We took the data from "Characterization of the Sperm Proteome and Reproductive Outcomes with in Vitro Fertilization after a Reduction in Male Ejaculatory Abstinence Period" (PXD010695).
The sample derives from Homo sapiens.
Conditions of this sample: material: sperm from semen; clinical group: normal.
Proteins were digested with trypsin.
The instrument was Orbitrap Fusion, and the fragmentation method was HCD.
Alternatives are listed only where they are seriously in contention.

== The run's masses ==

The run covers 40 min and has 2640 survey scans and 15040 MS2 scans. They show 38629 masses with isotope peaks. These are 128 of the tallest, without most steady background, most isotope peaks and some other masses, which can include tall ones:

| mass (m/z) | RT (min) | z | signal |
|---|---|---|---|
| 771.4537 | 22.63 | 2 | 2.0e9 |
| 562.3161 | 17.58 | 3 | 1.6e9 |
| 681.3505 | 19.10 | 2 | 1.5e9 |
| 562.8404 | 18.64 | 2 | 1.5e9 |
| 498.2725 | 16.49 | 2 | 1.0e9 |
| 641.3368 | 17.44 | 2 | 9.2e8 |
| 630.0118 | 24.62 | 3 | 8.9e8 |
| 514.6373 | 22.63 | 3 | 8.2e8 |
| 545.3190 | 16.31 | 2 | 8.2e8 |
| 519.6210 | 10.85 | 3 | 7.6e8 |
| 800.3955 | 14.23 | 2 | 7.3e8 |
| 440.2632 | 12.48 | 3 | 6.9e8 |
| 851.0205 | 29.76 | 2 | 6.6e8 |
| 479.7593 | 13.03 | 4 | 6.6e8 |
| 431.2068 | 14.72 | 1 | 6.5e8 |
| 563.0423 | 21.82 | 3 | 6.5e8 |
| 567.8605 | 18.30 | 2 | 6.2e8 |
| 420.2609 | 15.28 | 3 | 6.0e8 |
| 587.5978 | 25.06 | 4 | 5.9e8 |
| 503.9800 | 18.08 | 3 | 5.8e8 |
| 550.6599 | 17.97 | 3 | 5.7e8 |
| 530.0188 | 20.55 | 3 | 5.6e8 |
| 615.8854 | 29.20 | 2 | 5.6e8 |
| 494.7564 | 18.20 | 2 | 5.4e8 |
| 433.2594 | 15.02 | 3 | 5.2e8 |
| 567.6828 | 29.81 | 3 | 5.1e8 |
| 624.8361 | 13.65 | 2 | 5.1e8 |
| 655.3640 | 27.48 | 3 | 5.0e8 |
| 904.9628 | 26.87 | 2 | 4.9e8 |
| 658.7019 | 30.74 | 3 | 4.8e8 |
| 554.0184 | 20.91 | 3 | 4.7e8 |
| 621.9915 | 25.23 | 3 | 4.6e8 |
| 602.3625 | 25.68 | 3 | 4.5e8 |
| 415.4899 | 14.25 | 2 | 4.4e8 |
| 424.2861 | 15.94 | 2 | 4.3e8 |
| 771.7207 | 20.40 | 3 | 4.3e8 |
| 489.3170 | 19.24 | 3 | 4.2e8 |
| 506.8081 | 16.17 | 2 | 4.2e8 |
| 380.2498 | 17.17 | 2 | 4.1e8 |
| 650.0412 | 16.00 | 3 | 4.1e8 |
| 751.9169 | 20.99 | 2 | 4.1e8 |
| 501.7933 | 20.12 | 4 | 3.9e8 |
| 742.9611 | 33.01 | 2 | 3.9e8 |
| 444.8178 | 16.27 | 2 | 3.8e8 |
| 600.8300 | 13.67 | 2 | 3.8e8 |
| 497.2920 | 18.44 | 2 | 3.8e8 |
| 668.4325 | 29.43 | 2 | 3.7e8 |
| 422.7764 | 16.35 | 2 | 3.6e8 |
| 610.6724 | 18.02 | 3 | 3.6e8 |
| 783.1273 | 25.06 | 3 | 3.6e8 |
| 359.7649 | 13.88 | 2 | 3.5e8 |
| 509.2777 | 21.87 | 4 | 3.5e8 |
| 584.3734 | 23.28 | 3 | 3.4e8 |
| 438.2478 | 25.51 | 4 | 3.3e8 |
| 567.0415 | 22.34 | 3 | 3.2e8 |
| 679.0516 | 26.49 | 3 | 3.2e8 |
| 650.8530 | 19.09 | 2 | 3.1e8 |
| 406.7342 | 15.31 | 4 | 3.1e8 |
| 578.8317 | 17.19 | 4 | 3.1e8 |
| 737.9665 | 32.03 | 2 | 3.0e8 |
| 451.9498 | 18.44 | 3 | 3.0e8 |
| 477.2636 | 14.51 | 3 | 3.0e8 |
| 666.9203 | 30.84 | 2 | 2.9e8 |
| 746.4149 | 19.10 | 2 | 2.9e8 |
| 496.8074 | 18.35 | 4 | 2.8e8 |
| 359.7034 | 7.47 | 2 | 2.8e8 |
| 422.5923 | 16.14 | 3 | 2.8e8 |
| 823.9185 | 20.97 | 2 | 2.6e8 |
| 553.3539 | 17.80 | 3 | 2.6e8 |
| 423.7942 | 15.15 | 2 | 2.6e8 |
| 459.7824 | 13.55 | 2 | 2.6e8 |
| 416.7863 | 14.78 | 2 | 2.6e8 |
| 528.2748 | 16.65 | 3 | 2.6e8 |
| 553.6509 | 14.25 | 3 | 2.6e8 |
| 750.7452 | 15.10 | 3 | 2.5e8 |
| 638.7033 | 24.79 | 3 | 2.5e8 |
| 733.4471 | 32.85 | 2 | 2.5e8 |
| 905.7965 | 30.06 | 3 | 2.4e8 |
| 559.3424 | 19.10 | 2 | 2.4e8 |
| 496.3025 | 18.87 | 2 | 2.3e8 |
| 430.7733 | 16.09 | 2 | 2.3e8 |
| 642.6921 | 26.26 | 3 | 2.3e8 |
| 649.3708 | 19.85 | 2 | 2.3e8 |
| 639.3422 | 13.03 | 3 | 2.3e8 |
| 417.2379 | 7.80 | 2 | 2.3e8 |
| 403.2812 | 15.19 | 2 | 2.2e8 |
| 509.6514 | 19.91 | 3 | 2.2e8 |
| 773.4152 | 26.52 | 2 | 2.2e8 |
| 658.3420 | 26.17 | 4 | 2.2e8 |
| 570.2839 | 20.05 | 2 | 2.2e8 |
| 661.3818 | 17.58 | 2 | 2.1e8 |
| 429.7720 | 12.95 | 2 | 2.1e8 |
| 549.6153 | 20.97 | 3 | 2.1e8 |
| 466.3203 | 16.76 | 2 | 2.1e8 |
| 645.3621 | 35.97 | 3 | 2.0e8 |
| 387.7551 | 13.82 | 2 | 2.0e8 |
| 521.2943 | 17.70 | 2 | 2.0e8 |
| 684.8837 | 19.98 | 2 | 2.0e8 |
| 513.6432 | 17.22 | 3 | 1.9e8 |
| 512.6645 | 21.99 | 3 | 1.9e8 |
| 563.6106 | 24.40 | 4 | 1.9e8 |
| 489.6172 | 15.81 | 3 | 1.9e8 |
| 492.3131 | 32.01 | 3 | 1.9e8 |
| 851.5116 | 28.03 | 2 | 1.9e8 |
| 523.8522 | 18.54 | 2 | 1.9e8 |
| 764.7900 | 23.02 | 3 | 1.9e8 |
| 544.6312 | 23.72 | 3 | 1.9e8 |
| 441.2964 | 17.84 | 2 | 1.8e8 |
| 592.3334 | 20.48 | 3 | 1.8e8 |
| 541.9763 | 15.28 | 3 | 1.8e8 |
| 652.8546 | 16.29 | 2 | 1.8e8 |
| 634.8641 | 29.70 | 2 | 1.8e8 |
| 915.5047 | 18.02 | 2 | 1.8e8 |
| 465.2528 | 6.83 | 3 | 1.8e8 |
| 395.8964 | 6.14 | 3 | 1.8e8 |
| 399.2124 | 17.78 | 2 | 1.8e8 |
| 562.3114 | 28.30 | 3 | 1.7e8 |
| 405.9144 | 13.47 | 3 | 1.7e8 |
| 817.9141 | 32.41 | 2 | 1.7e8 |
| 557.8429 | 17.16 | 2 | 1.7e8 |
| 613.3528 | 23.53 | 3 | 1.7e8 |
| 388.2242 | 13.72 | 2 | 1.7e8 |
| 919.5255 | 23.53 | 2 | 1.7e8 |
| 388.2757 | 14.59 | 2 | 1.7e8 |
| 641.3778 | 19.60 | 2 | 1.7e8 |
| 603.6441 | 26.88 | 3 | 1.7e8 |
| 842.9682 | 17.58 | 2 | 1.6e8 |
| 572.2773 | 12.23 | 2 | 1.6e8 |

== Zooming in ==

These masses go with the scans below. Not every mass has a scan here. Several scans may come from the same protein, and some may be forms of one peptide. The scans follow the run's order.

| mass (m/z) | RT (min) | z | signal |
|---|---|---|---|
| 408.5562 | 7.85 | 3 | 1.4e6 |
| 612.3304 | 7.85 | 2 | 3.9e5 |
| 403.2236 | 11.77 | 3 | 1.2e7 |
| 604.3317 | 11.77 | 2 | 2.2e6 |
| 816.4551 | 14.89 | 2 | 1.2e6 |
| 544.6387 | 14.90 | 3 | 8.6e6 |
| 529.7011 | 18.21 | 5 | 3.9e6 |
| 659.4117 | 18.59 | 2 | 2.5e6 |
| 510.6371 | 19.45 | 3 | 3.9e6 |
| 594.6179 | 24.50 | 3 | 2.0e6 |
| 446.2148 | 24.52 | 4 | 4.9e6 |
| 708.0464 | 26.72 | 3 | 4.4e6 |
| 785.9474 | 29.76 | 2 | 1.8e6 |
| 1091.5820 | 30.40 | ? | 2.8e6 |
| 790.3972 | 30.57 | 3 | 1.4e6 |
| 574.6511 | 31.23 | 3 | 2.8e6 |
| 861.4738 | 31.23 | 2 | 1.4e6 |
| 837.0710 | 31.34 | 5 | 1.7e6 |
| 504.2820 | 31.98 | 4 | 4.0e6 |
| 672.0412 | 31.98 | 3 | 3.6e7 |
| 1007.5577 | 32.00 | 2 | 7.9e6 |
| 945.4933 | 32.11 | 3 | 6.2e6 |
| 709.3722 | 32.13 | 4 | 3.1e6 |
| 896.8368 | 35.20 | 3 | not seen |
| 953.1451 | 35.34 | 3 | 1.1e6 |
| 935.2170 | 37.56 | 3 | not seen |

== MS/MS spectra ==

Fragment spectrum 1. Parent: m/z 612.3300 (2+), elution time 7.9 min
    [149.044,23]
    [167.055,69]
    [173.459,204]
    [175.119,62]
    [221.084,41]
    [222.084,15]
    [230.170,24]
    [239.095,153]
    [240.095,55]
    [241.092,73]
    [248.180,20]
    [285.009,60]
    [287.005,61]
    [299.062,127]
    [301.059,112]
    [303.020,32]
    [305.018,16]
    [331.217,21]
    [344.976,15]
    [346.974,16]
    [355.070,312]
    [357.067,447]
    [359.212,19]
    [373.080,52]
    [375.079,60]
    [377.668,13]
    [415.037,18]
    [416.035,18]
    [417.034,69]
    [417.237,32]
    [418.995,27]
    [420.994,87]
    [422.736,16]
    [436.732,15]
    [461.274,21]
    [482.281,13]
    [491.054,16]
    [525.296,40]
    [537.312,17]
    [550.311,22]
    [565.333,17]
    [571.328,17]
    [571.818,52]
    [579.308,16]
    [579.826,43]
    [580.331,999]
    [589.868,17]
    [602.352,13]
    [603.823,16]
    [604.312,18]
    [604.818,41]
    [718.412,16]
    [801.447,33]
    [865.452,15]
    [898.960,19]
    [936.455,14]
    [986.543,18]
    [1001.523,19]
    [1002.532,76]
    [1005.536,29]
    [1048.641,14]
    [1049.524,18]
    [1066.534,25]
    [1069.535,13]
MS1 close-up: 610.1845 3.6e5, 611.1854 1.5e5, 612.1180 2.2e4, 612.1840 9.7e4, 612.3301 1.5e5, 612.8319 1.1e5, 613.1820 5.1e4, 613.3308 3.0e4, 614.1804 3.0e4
Peak identities: 175.119 = y1+; 482.281 = y4+; 718.412 = y6+; 865.452 = y7+; 359.212 = b1+; 936.455 = b6+; 1049.524 = b7+; 801.447 = y7-CH4SO+; 579.308 = b3-CH4SO+; 331.217 = a1+; 580.331 = precursor-CH4SO++; 603.823 = precursor-NH3++; 230.170 = cleaved tag
Possible sequences:
1. [TMT6plex]-EM[Oxidation]HVGHLR (0.90)

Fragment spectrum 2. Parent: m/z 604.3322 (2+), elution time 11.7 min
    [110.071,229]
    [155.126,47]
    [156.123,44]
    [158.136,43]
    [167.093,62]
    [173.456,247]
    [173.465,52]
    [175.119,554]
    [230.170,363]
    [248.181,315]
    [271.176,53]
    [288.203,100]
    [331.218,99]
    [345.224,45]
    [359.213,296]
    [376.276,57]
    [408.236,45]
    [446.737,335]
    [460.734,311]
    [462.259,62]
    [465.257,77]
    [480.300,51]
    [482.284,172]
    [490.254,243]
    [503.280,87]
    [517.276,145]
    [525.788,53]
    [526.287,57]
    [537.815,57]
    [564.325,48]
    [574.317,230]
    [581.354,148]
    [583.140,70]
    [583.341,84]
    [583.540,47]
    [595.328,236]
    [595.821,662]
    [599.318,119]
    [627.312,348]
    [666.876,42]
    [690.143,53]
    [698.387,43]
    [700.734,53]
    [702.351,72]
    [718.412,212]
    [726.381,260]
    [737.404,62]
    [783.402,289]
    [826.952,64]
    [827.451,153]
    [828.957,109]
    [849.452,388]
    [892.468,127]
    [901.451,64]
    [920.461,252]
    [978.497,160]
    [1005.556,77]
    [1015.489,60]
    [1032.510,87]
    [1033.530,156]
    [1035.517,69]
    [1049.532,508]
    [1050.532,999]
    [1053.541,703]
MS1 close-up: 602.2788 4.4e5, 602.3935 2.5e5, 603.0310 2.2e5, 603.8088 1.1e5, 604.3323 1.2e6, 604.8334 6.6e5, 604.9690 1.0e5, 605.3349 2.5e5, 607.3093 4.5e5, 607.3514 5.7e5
Relative to scan 1, this peptide measures about 16.00 Da lighter. Recurring here: scan 1's b1+, y1+, y4+ and y6+. Shifted by that mass: that scan's b6+ to 920.461, y7+ to 849.452.
Peak identities: 175.119 = y1+; 288.203 = y2+; 482.284 = y4+; 581.354 = y5+; 718.412 = y6+; 849.452 = y7+; 359.213 = b1+; 490.254 = b2+; 627.312 = b3+; 726.381 = b4+; 783.402 = b5+; 920.461 = b6+; 460.734 = b6++; 517.276 = b7++; 271.176 = y2-NH3+; 408.236 = y3-NH3+; 465.257 = y4-NH3+; 564.325 = y5-NH3+; 331.218 = a1+; 462.259 = a2+; 599.318 = a3+; 698.387 = a4+; 892.468 = a6+; 595.328 = precursor-H2O++; 595.821 = precursor-NH3++; 110.071 = H immonium; 230.170 = cleaved tag
Possible sequences:
1. [TMT6plex]-EMHVGHLR (0.99)

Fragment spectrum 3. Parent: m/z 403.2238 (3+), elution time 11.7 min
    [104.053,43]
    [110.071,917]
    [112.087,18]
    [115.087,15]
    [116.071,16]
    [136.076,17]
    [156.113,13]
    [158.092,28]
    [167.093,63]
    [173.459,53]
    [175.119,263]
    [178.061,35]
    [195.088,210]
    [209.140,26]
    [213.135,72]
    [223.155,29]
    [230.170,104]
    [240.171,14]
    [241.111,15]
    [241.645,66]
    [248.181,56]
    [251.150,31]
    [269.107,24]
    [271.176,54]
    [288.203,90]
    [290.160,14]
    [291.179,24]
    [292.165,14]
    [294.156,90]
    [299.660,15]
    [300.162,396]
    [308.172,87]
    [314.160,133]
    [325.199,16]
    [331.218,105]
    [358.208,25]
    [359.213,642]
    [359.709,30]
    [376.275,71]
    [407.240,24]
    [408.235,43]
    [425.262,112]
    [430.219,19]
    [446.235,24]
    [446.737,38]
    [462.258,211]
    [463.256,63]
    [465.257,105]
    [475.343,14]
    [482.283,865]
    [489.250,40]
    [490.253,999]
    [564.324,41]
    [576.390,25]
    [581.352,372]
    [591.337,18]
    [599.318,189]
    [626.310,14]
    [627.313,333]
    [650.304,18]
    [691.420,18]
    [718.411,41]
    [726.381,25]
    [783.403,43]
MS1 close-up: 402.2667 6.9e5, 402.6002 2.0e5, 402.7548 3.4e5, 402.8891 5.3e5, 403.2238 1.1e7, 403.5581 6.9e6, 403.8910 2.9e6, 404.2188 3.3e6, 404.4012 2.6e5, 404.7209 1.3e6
Same neutral mass as scan 2, in a different charge state and at about the same time. The peaks in common include scan 2's b3+, b4+, b5+, y1+, y2+, y4+, y5+ and y6+.
Peak identities: 175.119 = y1+; 288.203 = y2+; 425.262 = y3+; 213.135 = y3++; 482.283 = y4+; 241.645 = y4++; 581.352 = y5+; 291.179 = y5++; 718.411 = y6+; 359.709 = y6++; 359.213 = b1+; 490.253 = b2+; 627.313 = b3+; 314.160 = b3++; 726.381 = b4+; 783.403 = b5+; 158.092 = y1-NH3+; 271.176 = y2-NH3+; 408.235 = y3-NH3+; 465.257 = y4-NH3+; 564.324 = y5-NH3+; 331.218 = a1+; 462.258 = a2+; 599.318 = a3+; 167.093 = internal GH-CO; 195.088 = internal GH; 223.155 = internal HL-CO; 241.111 = internal MH-CO; 251.150 = internal HL; 269.107 = internal MH; 294.156 = internal HVG; 308.172 = internal GHL; 407.240 = internal VGHL; 104.053 = M immonium; 110.071 = H immonium; 112.087 = R-NH3 immonium; 230.170 = cleaved tag
Possible sequences:
1. [TMT6plex]-EMHVGHLR (0.99)

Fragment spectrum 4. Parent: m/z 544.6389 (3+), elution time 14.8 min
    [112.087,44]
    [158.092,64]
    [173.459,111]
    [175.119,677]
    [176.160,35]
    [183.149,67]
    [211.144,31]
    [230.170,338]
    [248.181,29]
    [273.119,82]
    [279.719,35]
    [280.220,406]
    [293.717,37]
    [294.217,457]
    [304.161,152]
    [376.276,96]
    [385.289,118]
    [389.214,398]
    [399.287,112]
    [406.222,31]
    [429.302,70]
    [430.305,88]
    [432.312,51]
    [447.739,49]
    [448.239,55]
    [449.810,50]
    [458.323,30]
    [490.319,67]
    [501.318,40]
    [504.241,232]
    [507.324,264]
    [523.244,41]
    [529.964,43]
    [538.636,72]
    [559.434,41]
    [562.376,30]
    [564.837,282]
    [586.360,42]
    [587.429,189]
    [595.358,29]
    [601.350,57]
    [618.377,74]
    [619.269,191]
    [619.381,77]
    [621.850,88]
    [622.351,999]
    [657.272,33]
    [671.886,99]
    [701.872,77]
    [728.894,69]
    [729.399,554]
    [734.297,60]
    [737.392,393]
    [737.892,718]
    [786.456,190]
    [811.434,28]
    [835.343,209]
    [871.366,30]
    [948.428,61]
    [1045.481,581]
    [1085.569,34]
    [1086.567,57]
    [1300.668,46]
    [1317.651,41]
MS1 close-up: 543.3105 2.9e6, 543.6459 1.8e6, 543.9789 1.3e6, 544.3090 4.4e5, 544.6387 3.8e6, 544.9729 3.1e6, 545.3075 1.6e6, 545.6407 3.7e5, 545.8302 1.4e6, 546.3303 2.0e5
Peak identities: 175.119 = y1+; 389.214 = y3+; 504.241 = y4+; 619.269 = y5+; 734.297 = y6+; 835.343 = y7+; 948.428 = y8+; 1045.481 = y9+; 523.244 = y9++; 587.429 = b1+; 294.217 = b1++; 399.287 = b3++; 449.810 = b4++; 507.324 = b5++; 564.837 = b6++; 622.351 = b7++; 671.886 = b8++; 729.399 = b9++; 158.092 = y1-NH3+; 273.119 = y2-NH3+; 559.434 = a1+; 538.636 = precursor-H2O+++; 183.149 = internal PI-CO; 211.144 = internal PI; 657.272 = internal PITDDD; 112.087 = R-NH3 immonium; 230.170 = cleaved tag
Possible sequences:
1. [TMT6plex]-K[TMT6plex]PITDDDVDR (0.99)

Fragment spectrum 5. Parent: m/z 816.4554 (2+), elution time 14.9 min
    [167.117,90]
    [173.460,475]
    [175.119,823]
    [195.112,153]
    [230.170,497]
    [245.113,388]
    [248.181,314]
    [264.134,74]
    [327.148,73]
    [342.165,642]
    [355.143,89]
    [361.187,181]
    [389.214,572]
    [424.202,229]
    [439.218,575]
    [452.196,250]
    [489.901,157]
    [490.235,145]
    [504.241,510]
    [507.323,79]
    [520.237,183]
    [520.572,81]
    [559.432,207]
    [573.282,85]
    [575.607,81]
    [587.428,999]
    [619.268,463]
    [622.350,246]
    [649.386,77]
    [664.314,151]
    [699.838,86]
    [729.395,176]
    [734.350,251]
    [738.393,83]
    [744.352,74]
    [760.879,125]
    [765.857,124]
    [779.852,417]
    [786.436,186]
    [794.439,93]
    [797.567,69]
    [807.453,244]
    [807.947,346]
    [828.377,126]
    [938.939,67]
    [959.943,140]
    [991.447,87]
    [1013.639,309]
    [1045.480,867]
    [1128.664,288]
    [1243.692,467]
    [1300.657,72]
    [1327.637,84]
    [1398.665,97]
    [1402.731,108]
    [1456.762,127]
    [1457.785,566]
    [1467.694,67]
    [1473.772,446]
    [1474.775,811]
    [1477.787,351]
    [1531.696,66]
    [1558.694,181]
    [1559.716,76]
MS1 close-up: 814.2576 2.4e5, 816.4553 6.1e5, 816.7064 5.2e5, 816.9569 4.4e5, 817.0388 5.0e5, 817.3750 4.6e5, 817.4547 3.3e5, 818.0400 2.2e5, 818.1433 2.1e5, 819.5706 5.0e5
Same neutral mass as scan 4, at another charge and at about the same time. Recurring here: that scan's b5++, b7++, b9++, y1+, y3+, y4+, y5+ and y9+.
Peak identities: 175.119 = y1+; 389.214 = y3+; 504.241 = y4+; 619.268 = y5+; 1045.480 = y9+; 587.428 = b1+; 797.567 = b3+; 1013.639 = b5+; 507.323 = b5++; 1128.664 = b6+; 1243.692 = b7+; 622.350 = b7++; 1457.785 = b9+; 729.395 = b9++; 559.432 = a1+; 807.453 = precursor-H2O++; 807.947 = precursor-NH3++; 230.170 = cleaved tag
Possible sequences:
1. [TMT6plex]-K[TMT6plex]PITDDDVDR (0.99)

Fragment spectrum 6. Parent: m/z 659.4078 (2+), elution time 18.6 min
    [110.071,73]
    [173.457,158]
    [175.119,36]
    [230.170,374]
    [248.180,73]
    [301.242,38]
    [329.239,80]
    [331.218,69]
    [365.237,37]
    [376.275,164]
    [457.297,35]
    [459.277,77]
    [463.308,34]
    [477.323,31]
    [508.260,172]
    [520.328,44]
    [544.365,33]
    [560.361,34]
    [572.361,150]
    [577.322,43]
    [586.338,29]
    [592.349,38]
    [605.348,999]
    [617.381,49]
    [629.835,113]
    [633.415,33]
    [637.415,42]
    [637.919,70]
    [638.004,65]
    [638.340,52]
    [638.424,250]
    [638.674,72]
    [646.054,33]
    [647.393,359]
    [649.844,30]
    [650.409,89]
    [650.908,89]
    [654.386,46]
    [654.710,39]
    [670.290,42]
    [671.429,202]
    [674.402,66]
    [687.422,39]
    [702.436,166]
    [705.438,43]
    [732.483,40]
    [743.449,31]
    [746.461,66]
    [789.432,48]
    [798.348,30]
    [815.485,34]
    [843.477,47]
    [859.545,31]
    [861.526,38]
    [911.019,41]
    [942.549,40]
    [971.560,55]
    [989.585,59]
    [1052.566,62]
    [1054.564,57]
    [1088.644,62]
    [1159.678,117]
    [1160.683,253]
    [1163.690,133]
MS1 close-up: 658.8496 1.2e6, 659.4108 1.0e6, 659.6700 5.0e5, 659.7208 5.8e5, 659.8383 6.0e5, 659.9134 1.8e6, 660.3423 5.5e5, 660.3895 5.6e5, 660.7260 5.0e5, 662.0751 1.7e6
Peak identities: 376.275 = y1+; 732.483 = y5+; 861.526 = y6+; 989.585 = y7+; 329.239 = b1+; 457.297 = b2+; 586.338 = b3+; 843.477 = b6+; 942.549 = b7+; 971.560 = y7-H2O+; 301.242 = a1+; 815.485 = a6+; 650.409 = precursor-H2O++; 230.170 = cleaved tag; 650.908 = precursor-H2O++ 13C
Possible sequences:
1. [TMT6plex]-VQESGIVK[TMT6plex] (0.75)
2. none of these (0.25)
Looks chimeric with: [TMT6plex]-TQLVPSSK[TMT6plex]/2 at m/z 659.41, with 459.277 = b2+; 463.308 = y2+; 572.361 = b3+; 647.393 = y4+; 671.429 = b4+; 746.461 = y5+; 859.545 = y6+

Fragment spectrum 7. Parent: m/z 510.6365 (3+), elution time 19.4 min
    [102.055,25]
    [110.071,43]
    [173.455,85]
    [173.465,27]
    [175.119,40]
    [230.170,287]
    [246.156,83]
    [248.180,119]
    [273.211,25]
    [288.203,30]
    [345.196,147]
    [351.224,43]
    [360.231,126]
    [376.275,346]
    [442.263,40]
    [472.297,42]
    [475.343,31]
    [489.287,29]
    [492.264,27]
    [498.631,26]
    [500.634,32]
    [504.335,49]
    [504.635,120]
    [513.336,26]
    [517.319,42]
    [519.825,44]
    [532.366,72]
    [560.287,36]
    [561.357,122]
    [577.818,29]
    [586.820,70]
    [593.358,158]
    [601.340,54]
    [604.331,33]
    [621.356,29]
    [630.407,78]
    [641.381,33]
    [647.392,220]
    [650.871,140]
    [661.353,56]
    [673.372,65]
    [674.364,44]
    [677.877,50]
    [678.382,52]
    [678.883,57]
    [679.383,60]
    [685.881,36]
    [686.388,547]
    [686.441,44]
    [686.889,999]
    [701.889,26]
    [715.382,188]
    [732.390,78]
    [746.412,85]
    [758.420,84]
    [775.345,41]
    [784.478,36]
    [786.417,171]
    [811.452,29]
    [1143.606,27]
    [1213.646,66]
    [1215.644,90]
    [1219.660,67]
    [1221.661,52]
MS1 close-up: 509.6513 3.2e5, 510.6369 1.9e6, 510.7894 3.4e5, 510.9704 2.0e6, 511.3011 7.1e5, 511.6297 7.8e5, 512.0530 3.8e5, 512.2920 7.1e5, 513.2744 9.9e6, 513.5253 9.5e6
Peak identities: 376.275 = y1+; 519.825 = y5++; 593.358 = y6++; 345.196 = b1+; 492.264 = b2+; 577.818 = b6++; 504.635 = precursor-H2O+++; 230.170 = cleaved tag
Possible sequences:
1. [TMT6plex]-DFSSMK[TMT6plex]K[TMT6plex] (0.85)
2. none of these (0.15)

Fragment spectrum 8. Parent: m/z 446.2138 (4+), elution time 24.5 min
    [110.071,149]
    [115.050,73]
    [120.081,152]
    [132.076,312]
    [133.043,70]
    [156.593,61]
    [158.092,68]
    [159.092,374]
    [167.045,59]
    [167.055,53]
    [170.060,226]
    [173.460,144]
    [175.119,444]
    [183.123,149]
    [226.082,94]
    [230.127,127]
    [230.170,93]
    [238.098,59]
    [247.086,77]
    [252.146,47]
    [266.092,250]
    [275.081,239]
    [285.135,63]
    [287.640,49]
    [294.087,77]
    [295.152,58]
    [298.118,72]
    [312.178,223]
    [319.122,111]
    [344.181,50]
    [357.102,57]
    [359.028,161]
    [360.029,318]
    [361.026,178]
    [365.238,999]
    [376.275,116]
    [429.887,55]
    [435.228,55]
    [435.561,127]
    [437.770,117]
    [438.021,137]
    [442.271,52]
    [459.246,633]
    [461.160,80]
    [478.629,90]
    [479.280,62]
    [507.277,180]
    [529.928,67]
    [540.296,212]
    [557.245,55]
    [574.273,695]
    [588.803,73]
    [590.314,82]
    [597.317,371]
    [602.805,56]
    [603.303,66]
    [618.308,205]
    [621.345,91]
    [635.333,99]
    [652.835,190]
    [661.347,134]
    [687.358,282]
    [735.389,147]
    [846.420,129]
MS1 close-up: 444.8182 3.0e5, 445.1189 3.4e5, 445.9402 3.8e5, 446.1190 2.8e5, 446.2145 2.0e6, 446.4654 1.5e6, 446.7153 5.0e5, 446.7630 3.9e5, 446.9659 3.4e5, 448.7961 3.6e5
Peak identities: 175.119 = y1+; 312.178 = y2+; 156.593 = y2++; 459.246 = y3+; 230.127 = y3++; 574.273 = y4+; 287.640 = y4++; 687.358 = y5+; 344.181 = y5++; 158.092 = y1-NH3+; 295.152 = y2-NH3+; 557.245 = y4-NH3+; 110.071 = H immonium; 120.081 = F immonium; 133.043 = C(cam) immonium; 159.092 = W immonium; 230.170 = cleaved tag
Possible sequences:
1. [TMT6plex]-NC[Carbamidomethyl]WQNYLDFHR (0.98)

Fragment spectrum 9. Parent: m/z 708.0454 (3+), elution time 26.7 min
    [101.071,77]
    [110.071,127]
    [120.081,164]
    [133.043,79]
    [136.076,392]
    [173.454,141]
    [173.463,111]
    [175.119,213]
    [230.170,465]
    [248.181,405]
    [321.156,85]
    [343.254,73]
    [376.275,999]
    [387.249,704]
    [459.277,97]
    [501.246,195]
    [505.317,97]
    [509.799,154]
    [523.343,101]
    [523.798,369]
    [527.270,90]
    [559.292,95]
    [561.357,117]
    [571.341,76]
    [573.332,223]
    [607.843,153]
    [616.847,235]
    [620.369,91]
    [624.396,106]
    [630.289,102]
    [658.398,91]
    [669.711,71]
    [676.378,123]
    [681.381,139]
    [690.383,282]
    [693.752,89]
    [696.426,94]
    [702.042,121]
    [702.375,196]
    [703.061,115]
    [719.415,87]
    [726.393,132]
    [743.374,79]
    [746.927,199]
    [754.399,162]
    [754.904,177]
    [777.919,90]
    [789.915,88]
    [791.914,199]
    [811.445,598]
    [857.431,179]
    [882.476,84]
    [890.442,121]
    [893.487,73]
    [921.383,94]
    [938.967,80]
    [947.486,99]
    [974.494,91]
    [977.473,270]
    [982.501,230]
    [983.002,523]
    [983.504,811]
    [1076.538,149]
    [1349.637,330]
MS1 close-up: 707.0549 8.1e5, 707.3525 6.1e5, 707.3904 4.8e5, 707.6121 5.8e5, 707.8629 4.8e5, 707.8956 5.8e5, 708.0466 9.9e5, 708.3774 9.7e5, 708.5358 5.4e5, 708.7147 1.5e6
Peak identities: 175.119 = y1+; 501.246 = y3+; 630.289 = y4+; 743.374 = y5+; 890.442 = y6+; 977.473 = y7+; 1076.538 = y8+; 1349.637 = y11+; 387.249 = b3++; 459.277 = b5++; 523.798 = b6++; 573.332 = b7++; 616.847 = b8++; 690.383 = b9++; 746.927 = b10++; 811.445 = b11++; 321.156 = y2-NH3+; 607.843 = b8-H2O++; 681.381 = b9-H2O++; 702.042 = precursor-H2O+++; 702.375 = precursor-NH3+++; 120.081 = F immonium; 136.076 = Y immonium; 230.170 = cleaved tag
Possible sequences:
1. [TMT6plex]-K[TMT6plex]ADGSEVSFLEYYR (0.99)

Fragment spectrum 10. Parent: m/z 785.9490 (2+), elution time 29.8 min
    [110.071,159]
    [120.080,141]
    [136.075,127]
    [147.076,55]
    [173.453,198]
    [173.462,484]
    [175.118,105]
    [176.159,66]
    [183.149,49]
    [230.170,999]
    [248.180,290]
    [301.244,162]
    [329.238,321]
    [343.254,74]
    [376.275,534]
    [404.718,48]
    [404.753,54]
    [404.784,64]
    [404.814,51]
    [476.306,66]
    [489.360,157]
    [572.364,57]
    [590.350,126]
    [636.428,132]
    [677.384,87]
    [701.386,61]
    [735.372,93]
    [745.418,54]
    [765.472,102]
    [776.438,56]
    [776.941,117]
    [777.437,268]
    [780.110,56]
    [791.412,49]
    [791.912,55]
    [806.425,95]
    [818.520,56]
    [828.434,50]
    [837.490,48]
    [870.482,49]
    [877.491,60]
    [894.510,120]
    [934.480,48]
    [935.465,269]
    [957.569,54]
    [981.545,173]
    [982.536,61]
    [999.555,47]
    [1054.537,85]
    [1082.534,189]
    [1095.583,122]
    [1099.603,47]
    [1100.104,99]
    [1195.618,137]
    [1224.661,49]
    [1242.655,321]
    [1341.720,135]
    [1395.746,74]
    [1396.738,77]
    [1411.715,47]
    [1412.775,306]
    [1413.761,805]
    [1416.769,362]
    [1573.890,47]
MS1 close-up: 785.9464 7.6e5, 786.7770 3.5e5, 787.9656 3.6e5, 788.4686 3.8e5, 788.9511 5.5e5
Peak identities: 376.275 = y1+; 489.360 = y2+; 636.428 = y3+; 765.472 = y4+; 894.510 = y5+; 981.545 = y6+; 1095.583 = y7+; 1242.655 = y8+; 329.238 = b1+; 476.306 = b2+; 590.350 = b3+; 677.384 = b4+; 806.425 = b5+; 935.465 = b6+; 1082.534 = b7+; 1195.618 = b8+; 877.491 = y5-NH3+; 301.244 = a1+; 1054.537 = a7+; 776.941 = precursor-H2O++; 777.437 = precursor-NH3++; 120.080 = F immonium; 230.170 = cleaved tag
Possible sequences:
1. [TMT6plex]-VFNSEEFLK[TMT6plex] (0.99)

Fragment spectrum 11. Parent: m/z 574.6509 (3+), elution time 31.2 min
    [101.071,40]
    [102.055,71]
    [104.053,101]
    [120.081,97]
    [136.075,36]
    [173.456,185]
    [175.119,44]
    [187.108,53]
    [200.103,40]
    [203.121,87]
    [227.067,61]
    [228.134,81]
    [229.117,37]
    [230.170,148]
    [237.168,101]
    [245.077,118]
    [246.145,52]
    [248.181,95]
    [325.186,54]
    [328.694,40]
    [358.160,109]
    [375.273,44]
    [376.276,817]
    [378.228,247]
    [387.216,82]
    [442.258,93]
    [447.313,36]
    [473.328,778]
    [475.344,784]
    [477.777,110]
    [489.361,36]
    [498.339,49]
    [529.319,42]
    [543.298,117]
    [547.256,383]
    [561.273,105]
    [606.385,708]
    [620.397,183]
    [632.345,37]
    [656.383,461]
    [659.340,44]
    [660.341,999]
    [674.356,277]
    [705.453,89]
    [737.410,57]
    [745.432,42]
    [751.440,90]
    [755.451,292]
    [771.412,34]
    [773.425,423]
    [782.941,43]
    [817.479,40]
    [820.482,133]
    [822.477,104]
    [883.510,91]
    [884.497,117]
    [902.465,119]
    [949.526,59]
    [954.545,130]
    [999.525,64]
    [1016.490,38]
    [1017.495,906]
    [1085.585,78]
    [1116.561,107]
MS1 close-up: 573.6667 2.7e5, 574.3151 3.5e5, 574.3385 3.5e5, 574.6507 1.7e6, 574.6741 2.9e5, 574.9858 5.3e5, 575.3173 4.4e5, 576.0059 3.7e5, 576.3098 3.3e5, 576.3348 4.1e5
Peak identities: 376.276 = y1+; 475.344 = y2+; 606.385 = y3+; 705.453 = y4+; 820.482 = y5+; 949.526 = y6+; 547.256 = b3+; 660.341 = b4+; 773.425 = b5+; 902.465 = b6+; 1017.495 = b7+; 1116.561 = b8+; 632.345 = a4+; 745.432 = a5+; 227.067 = internal ED-H2O; 229.117 = internal DI; 245.077 = internal ED; 358.160 = internal IED; 102.055 = E immonium; 104.053 = M immonium; 230.170 = cleaved tag
Possible sequences:
1. [TMT6plex]-DSDIIEDVMVK[TMT6plex] (0.99)

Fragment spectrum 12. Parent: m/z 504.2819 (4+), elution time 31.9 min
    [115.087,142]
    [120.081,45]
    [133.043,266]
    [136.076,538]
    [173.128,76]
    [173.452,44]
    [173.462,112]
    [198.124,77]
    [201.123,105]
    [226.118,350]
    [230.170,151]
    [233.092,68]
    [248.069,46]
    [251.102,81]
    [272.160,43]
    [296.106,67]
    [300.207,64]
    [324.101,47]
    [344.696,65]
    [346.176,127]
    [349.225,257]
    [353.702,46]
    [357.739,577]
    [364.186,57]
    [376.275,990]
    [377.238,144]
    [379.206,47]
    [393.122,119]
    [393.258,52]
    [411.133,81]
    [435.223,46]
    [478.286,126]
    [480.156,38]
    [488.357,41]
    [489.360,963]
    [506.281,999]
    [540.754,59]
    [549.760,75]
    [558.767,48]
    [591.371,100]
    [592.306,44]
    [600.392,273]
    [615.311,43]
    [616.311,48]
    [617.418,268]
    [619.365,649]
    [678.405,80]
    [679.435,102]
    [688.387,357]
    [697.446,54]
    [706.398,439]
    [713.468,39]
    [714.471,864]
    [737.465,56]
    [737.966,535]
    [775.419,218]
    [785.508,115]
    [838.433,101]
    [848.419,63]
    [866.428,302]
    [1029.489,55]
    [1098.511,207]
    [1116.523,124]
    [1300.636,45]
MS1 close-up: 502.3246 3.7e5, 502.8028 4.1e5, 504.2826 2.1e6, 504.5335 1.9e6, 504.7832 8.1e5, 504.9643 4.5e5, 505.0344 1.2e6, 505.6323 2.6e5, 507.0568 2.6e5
Peak identities: 376.275 = y1+; 489.360 = y2+; 617.418 = y3+; 714.471 = y4+; 357.739 = y4++; 785.508 = y5+; 393.258 = y5++; 377.238 = b1+; 506.281 = b2+; 619.365 = b3+; 706.398 = b4+; 866.428 = b5+; 1029.489 = b6+; 1116.523 = b7+; 1300.636 = b9+; 600.392 = y3-NH3+; 697.446 = y4-NH3+; 349.225 = y4-NH3++; 688.387 = b4-H2O+; 848.419 = b5-H2O+; 1098.511 = b7-H2O+; 478.286 = a2+; 591.371 = a3+; 678.405 = a4+; 838.433 = a5+; 173.128 = internal LS-CO; 198.124 = internal PQ-CO; 201.123 = internal LS; 226.118 = internal PQ; 233.092 = internal YS-H2O; 248.069 = internal SC[Carbamidomethyl]; 251.102 = internal YS; 272.160 = internal SLA; 296.106 = internal C[Carbamidomethyl]Y-CO; 324.101 = internal C[Carbamidomethyl]Y; 346.176 = internal YSL-H2O; 364.186 = internal YSL; 393.122 = internal SC[Carbamidomethyl]Y-H2O; 411.133 = internal SC[Carbamidomethyl]Y; 435.223 = internal YSLA; 120.081 = F immonium; 133.043 = C(cam) immonium; 136.076 = Y immonium; 230.170 = cleaved tag
Possible sequences:
1. [TMT6plex]-FELSC[Carbamidomethyl]YSLAPQIK[TMT6plex] (0.99)

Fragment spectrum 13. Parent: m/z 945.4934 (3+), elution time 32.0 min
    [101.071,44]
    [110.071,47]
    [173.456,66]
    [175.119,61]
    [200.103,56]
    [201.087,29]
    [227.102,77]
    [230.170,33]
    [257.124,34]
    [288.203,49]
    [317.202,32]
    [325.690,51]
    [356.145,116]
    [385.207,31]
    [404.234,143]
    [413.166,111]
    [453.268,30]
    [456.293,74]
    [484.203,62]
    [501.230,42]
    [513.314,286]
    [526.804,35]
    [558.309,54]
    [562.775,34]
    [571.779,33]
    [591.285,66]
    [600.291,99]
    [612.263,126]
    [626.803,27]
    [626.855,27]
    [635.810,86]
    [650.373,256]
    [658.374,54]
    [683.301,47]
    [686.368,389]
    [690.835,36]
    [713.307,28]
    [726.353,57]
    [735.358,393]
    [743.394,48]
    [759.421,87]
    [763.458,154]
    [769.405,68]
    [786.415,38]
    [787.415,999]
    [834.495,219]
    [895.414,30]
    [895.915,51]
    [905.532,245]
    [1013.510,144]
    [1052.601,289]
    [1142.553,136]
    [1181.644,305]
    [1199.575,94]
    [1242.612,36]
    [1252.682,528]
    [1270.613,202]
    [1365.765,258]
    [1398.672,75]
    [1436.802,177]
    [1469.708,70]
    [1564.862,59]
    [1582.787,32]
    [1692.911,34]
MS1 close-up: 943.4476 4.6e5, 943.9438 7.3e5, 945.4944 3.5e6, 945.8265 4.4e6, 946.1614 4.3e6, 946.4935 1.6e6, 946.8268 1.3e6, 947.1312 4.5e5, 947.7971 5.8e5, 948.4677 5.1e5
Peak identities: 175.119 = y1+; 288.203 = y2+; 456.293 = y4+; 513.314 = y5+; 650.373 = y6+; 325.690 = y6++; 763.458 = y7+; 834.495 = y8+; 905.532 = y9+; 453.268 = y9++; 1052.601 = y10+; 526.804 = y10++; 1181.644 = y11+; 1252.682 = y12+; 1365.765 = y13+; 1436.802 = y14+; 1564.862 = y15+; 1692.911 = y17+; 317.202 = b1+; 404.234 = b2+; 558.309 = b4+; 686.368 = b5+; 787.415 = b6+; 1013.510 = b8+; 1142.553 = b9+; 1199.575 = b10+; 1270.613 = b11+; 1398.672 = b12+; 1469.708 = b13+; 1582.787 = b14+; 769.405 = b6-H2O+; 658.374 = a5+; 759.421 = a6+; 1242.612 = a11+; 200.103 = internal AQ; 201.087 = internal AE; 227.102 = internal PE; 257.124 = internal GAQ; 356.145 = internal PEE; 385.207 = internal ALAE; 413.166 = internal PEEG; 484.203 = internal PEEGA; 612.263 = internal PEEGAQ; 101.071 = Q immonium; 110.071 = H immonium; 230.170 = cleaved tag
Possible sequences:
1. [TMT6plex]-SSPGQTPEEGAQALAEFAALHGPALR (0.99)

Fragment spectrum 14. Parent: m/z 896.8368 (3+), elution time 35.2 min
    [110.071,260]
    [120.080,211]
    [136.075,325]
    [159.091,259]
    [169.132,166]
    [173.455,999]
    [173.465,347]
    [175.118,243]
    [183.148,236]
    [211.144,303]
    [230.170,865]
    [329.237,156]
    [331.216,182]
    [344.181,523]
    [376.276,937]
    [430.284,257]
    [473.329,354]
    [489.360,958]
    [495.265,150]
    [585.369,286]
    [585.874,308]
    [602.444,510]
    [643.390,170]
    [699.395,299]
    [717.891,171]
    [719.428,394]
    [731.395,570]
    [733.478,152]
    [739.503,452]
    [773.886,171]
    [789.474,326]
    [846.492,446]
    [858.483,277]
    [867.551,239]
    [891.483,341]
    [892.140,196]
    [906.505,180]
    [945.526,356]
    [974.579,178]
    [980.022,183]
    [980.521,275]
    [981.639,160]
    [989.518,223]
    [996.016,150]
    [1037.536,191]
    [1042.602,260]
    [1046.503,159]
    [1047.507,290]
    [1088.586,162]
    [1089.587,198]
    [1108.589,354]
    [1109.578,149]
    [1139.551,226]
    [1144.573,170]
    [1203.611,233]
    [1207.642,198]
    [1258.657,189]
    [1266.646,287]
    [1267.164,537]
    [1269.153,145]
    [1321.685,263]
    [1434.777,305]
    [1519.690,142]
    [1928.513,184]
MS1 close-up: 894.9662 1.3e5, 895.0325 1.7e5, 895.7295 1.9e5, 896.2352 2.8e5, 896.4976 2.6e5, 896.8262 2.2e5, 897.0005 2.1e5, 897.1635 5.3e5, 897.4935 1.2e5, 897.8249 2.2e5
Peak identities: 376.276 = y1+; 489.360 = y2+; 602.444 = y3+; 739.503 = y4+; 867.551 = y5+; 329.237 = b1+; 430.284 = b2+; 643.390 = b4+; 858.483 = b6+; 989.518 = b7+; 1088.586 = b8+; 1203.611 = b9+; 110.071 = H immonium; 136.075 = Y immonium; 230.170 = cleaved tag; 1089.587 = b8+ 13C
Possible sequences:
1. [TMT6plex]-VTVNTNMVDLNDYLQHILK[TMT6plex] (0.90)

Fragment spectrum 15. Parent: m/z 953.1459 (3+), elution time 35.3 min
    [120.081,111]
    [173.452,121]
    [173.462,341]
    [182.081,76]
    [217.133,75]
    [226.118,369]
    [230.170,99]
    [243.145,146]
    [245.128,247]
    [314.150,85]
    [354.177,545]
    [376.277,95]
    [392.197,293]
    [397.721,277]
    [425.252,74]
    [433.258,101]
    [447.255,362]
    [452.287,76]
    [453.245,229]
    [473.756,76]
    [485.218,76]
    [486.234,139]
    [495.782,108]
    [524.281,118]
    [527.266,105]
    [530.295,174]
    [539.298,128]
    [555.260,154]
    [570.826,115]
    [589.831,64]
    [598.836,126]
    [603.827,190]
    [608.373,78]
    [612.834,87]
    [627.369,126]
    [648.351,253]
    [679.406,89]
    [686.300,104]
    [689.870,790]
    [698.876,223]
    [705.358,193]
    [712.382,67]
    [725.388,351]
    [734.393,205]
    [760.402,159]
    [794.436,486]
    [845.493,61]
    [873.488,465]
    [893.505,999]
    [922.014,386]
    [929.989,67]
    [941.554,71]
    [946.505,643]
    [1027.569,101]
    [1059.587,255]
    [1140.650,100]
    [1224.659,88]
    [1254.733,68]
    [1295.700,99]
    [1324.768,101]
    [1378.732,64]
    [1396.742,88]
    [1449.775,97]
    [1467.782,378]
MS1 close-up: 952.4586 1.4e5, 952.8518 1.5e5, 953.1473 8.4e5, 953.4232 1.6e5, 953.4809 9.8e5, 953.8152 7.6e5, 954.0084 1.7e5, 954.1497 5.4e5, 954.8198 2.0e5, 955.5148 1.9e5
Peak identities: 182.081 = y1+; 705.358 = y6+; 608.373 = b3+; 679.406 = b4+; 794.436 = b5+; 397.721 = b5++; 893.505 = b6+; 447.255 = b6++; 495.782 = b7++; 539.298 = b8++; 1224.659 = b9+; 612.834 = b9++; 1295.700 = b10+; 648.351 = b10++; 1396.742 = b11+; 698.876 = b11++; 1467.782 = b12+; 734.393 = b12++; 929.989 = b15++; 1059.587 = b8-H2O+; 530.295 = b8-H2O++; 603.827 = b9-H2O++; 1378.732 = b11-H2O+; 689.870 = b11-H2O++; 1449.775 = b12-H2O+; 725.388 = b12-H2O++; 217.133 = internal PF-CO; 226.118 = internal PQ; 245.128 = internal PF; 354.177 = internal PQQ; 392.197 = internal PFF; 453.245 = internal PQQV; 485.218 = internal MPQQ; 524.281 = internal PQQVA; 555.260 = internal PFFY; 686.300 = internal PFFYM; 120.081 = F immonium; 230.170 = cleaved tag
Possible sequences:
1. [TMT6plex]-IQHADVPSFATAPFFYMPQQVAY (0.99)

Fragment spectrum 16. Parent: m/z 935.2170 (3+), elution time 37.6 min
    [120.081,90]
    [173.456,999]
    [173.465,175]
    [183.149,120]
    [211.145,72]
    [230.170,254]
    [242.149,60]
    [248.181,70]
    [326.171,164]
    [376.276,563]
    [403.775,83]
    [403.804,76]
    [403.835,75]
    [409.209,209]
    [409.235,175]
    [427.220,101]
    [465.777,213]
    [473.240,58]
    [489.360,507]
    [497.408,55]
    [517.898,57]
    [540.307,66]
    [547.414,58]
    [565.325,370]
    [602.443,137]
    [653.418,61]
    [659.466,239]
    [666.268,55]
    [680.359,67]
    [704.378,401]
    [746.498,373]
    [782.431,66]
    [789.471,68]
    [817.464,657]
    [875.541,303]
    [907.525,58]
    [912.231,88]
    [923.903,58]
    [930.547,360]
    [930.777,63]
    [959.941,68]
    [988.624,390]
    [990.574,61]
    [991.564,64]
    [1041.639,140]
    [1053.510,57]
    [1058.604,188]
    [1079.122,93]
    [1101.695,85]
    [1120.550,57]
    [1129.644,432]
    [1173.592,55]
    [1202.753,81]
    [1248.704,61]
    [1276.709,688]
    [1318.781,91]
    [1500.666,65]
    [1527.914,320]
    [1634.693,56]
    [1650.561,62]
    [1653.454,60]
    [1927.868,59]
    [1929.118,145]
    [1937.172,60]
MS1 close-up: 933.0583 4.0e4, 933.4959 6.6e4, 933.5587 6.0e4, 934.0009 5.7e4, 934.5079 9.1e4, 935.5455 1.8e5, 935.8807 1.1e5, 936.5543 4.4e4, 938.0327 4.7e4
Peak identities: 376.276 = y1+; 489.360 = y2+; 602.443 = y3+; 659.466 = y4+; 746.498 = y5+; 875.541 = y6+; 988.624 = y7+; 1202.753 = y9+; 1527.914 = y12+; 704.378 = b5+; 817.464 = b6+; 930.547 = b7+; 1058.604 = b8+; 1129.644 = b9+; 1276.709 = b10+; 789.471 = a6+; 183.149 = internal PI-CO; 211.145 = internal PI; 242.149 = internal QI; 326.171 = internal PID; 427.220 = internal PIDT; 473.240 = internal FPID; 540.307 = internal PIDTL; 120.081 = F immonium; 230.170 = cleaved tag
Possible sequences:
1. [TMT6plex]-SATSQIIQAFPIDTLLESGIIK[TMT6plex] (0.99)

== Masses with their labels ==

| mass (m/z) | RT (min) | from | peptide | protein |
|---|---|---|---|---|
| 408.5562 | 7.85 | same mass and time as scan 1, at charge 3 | [TMT6plex]-EM[Oxidation]HVGHLR | RARS1 |
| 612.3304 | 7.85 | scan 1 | [TMT6plex]-EM[Oxidation]HVGHLR | RARS1 |
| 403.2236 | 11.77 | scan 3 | [TMT6plex]-EMHVGHLR | RARS1 |
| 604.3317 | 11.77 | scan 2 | [TMT6plex]-EMHVGHLR | RARS1 |
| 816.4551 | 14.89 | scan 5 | [TMT6plex]-K[TMT6plex]PITDDDVDR | COPB1 |
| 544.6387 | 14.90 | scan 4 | [TMT6plex]-K[TMT6plex]PITDDDVDR | COPB1 |
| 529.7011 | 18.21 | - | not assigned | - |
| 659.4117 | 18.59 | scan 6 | [TMT6plex]-VQESGIVK[TMT6plex] (uncertain) | DENND3, if the peptide is right |
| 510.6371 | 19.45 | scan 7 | [TMT6plex]-DFSSMK[TMT6plex]K[TMT6plex] | RPL3 |
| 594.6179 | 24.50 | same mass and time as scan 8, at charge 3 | [TMT6plex]-NC[Carbamidomethyl]WQNYLDFHR | COX6B1 |
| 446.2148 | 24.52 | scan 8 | [TMT6plex]-NC[Carbamidomethyl]WQNYLDFHR | COX6B1 |
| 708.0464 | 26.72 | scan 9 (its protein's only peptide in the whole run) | [TMT6plex]-K[TMT6plex]ADGSEVSFLEYYR | PIWIL1 (rests on one peptide) |
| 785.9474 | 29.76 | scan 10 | [TMT6plex]-VFNSEEFLK[TMT6plex] | DENND3 |
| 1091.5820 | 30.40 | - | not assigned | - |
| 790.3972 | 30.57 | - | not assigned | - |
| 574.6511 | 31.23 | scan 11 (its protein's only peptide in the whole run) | [TMT6plex]-DSDIIEDVMVK[TMT6plex] | ENDOD1 (rests on one peptide) |
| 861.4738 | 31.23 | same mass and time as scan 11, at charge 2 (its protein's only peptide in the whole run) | [TMT6plex]-DSDIIEDVMVK[TMT6plex] | ENDOD1 (rests on one peptide) |
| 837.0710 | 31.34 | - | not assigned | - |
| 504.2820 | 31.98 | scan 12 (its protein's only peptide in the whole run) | [TMT6plex]-FELSC[Carbamidomethyl]YSLAPQIK[TMT6plex] | ASS1 (rests on one peptide) |
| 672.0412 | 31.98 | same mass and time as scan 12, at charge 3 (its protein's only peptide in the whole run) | [TMT6plex]-FELSC[Carbamidomethyl]YSLAPQIK[TMT6plex] | ASS1 (rests on one peptide) |
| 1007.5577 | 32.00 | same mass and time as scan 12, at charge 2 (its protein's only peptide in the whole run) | [TMT6plex]-FELSC[Carbamidomethyl]YSLAPQIK[TMT6plex] | ASS1 (rests on one peptide) |
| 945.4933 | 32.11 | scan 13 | [TMT6plex]-SSPGQTPEEGAQALAEFAALHGPALR | TTLL12 |
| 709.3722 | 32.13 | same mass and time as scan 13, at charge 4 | [TMT6plex]-SSPGQTPEEGAQALAEFAALHGPALR | TTLL12 |
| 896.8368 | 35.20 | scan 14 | [TMT6plex]-VTVNTNMVDLNDYLQHILK[TMT6plex] | COPB1 |
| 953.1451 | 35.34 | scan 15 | [TMT6plex]-IQHADVPSFATAPFFYMPQQVAY | TTLL12 |
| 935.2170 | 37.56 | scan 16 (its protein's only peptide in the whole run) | [TMT6plex]-SATSQIIQAFPIDTLLESGIIK[TMT6plex] | C2CD6 (rests on one peptide) |

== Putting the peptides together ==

- Scans 4, 5 and 14: 2 peptides of Coatomer subunit beta (COPB1, P53618). These scans cover residues 603-612 and 853-871 of its 953 residues.
- Scans 13 and 15: 2 peptides of Tubulin--tyrosine ligase-like protein 12 (TTLL12, Q14166). These scans cover residues 15-40 and 201-223 of its 644 residues.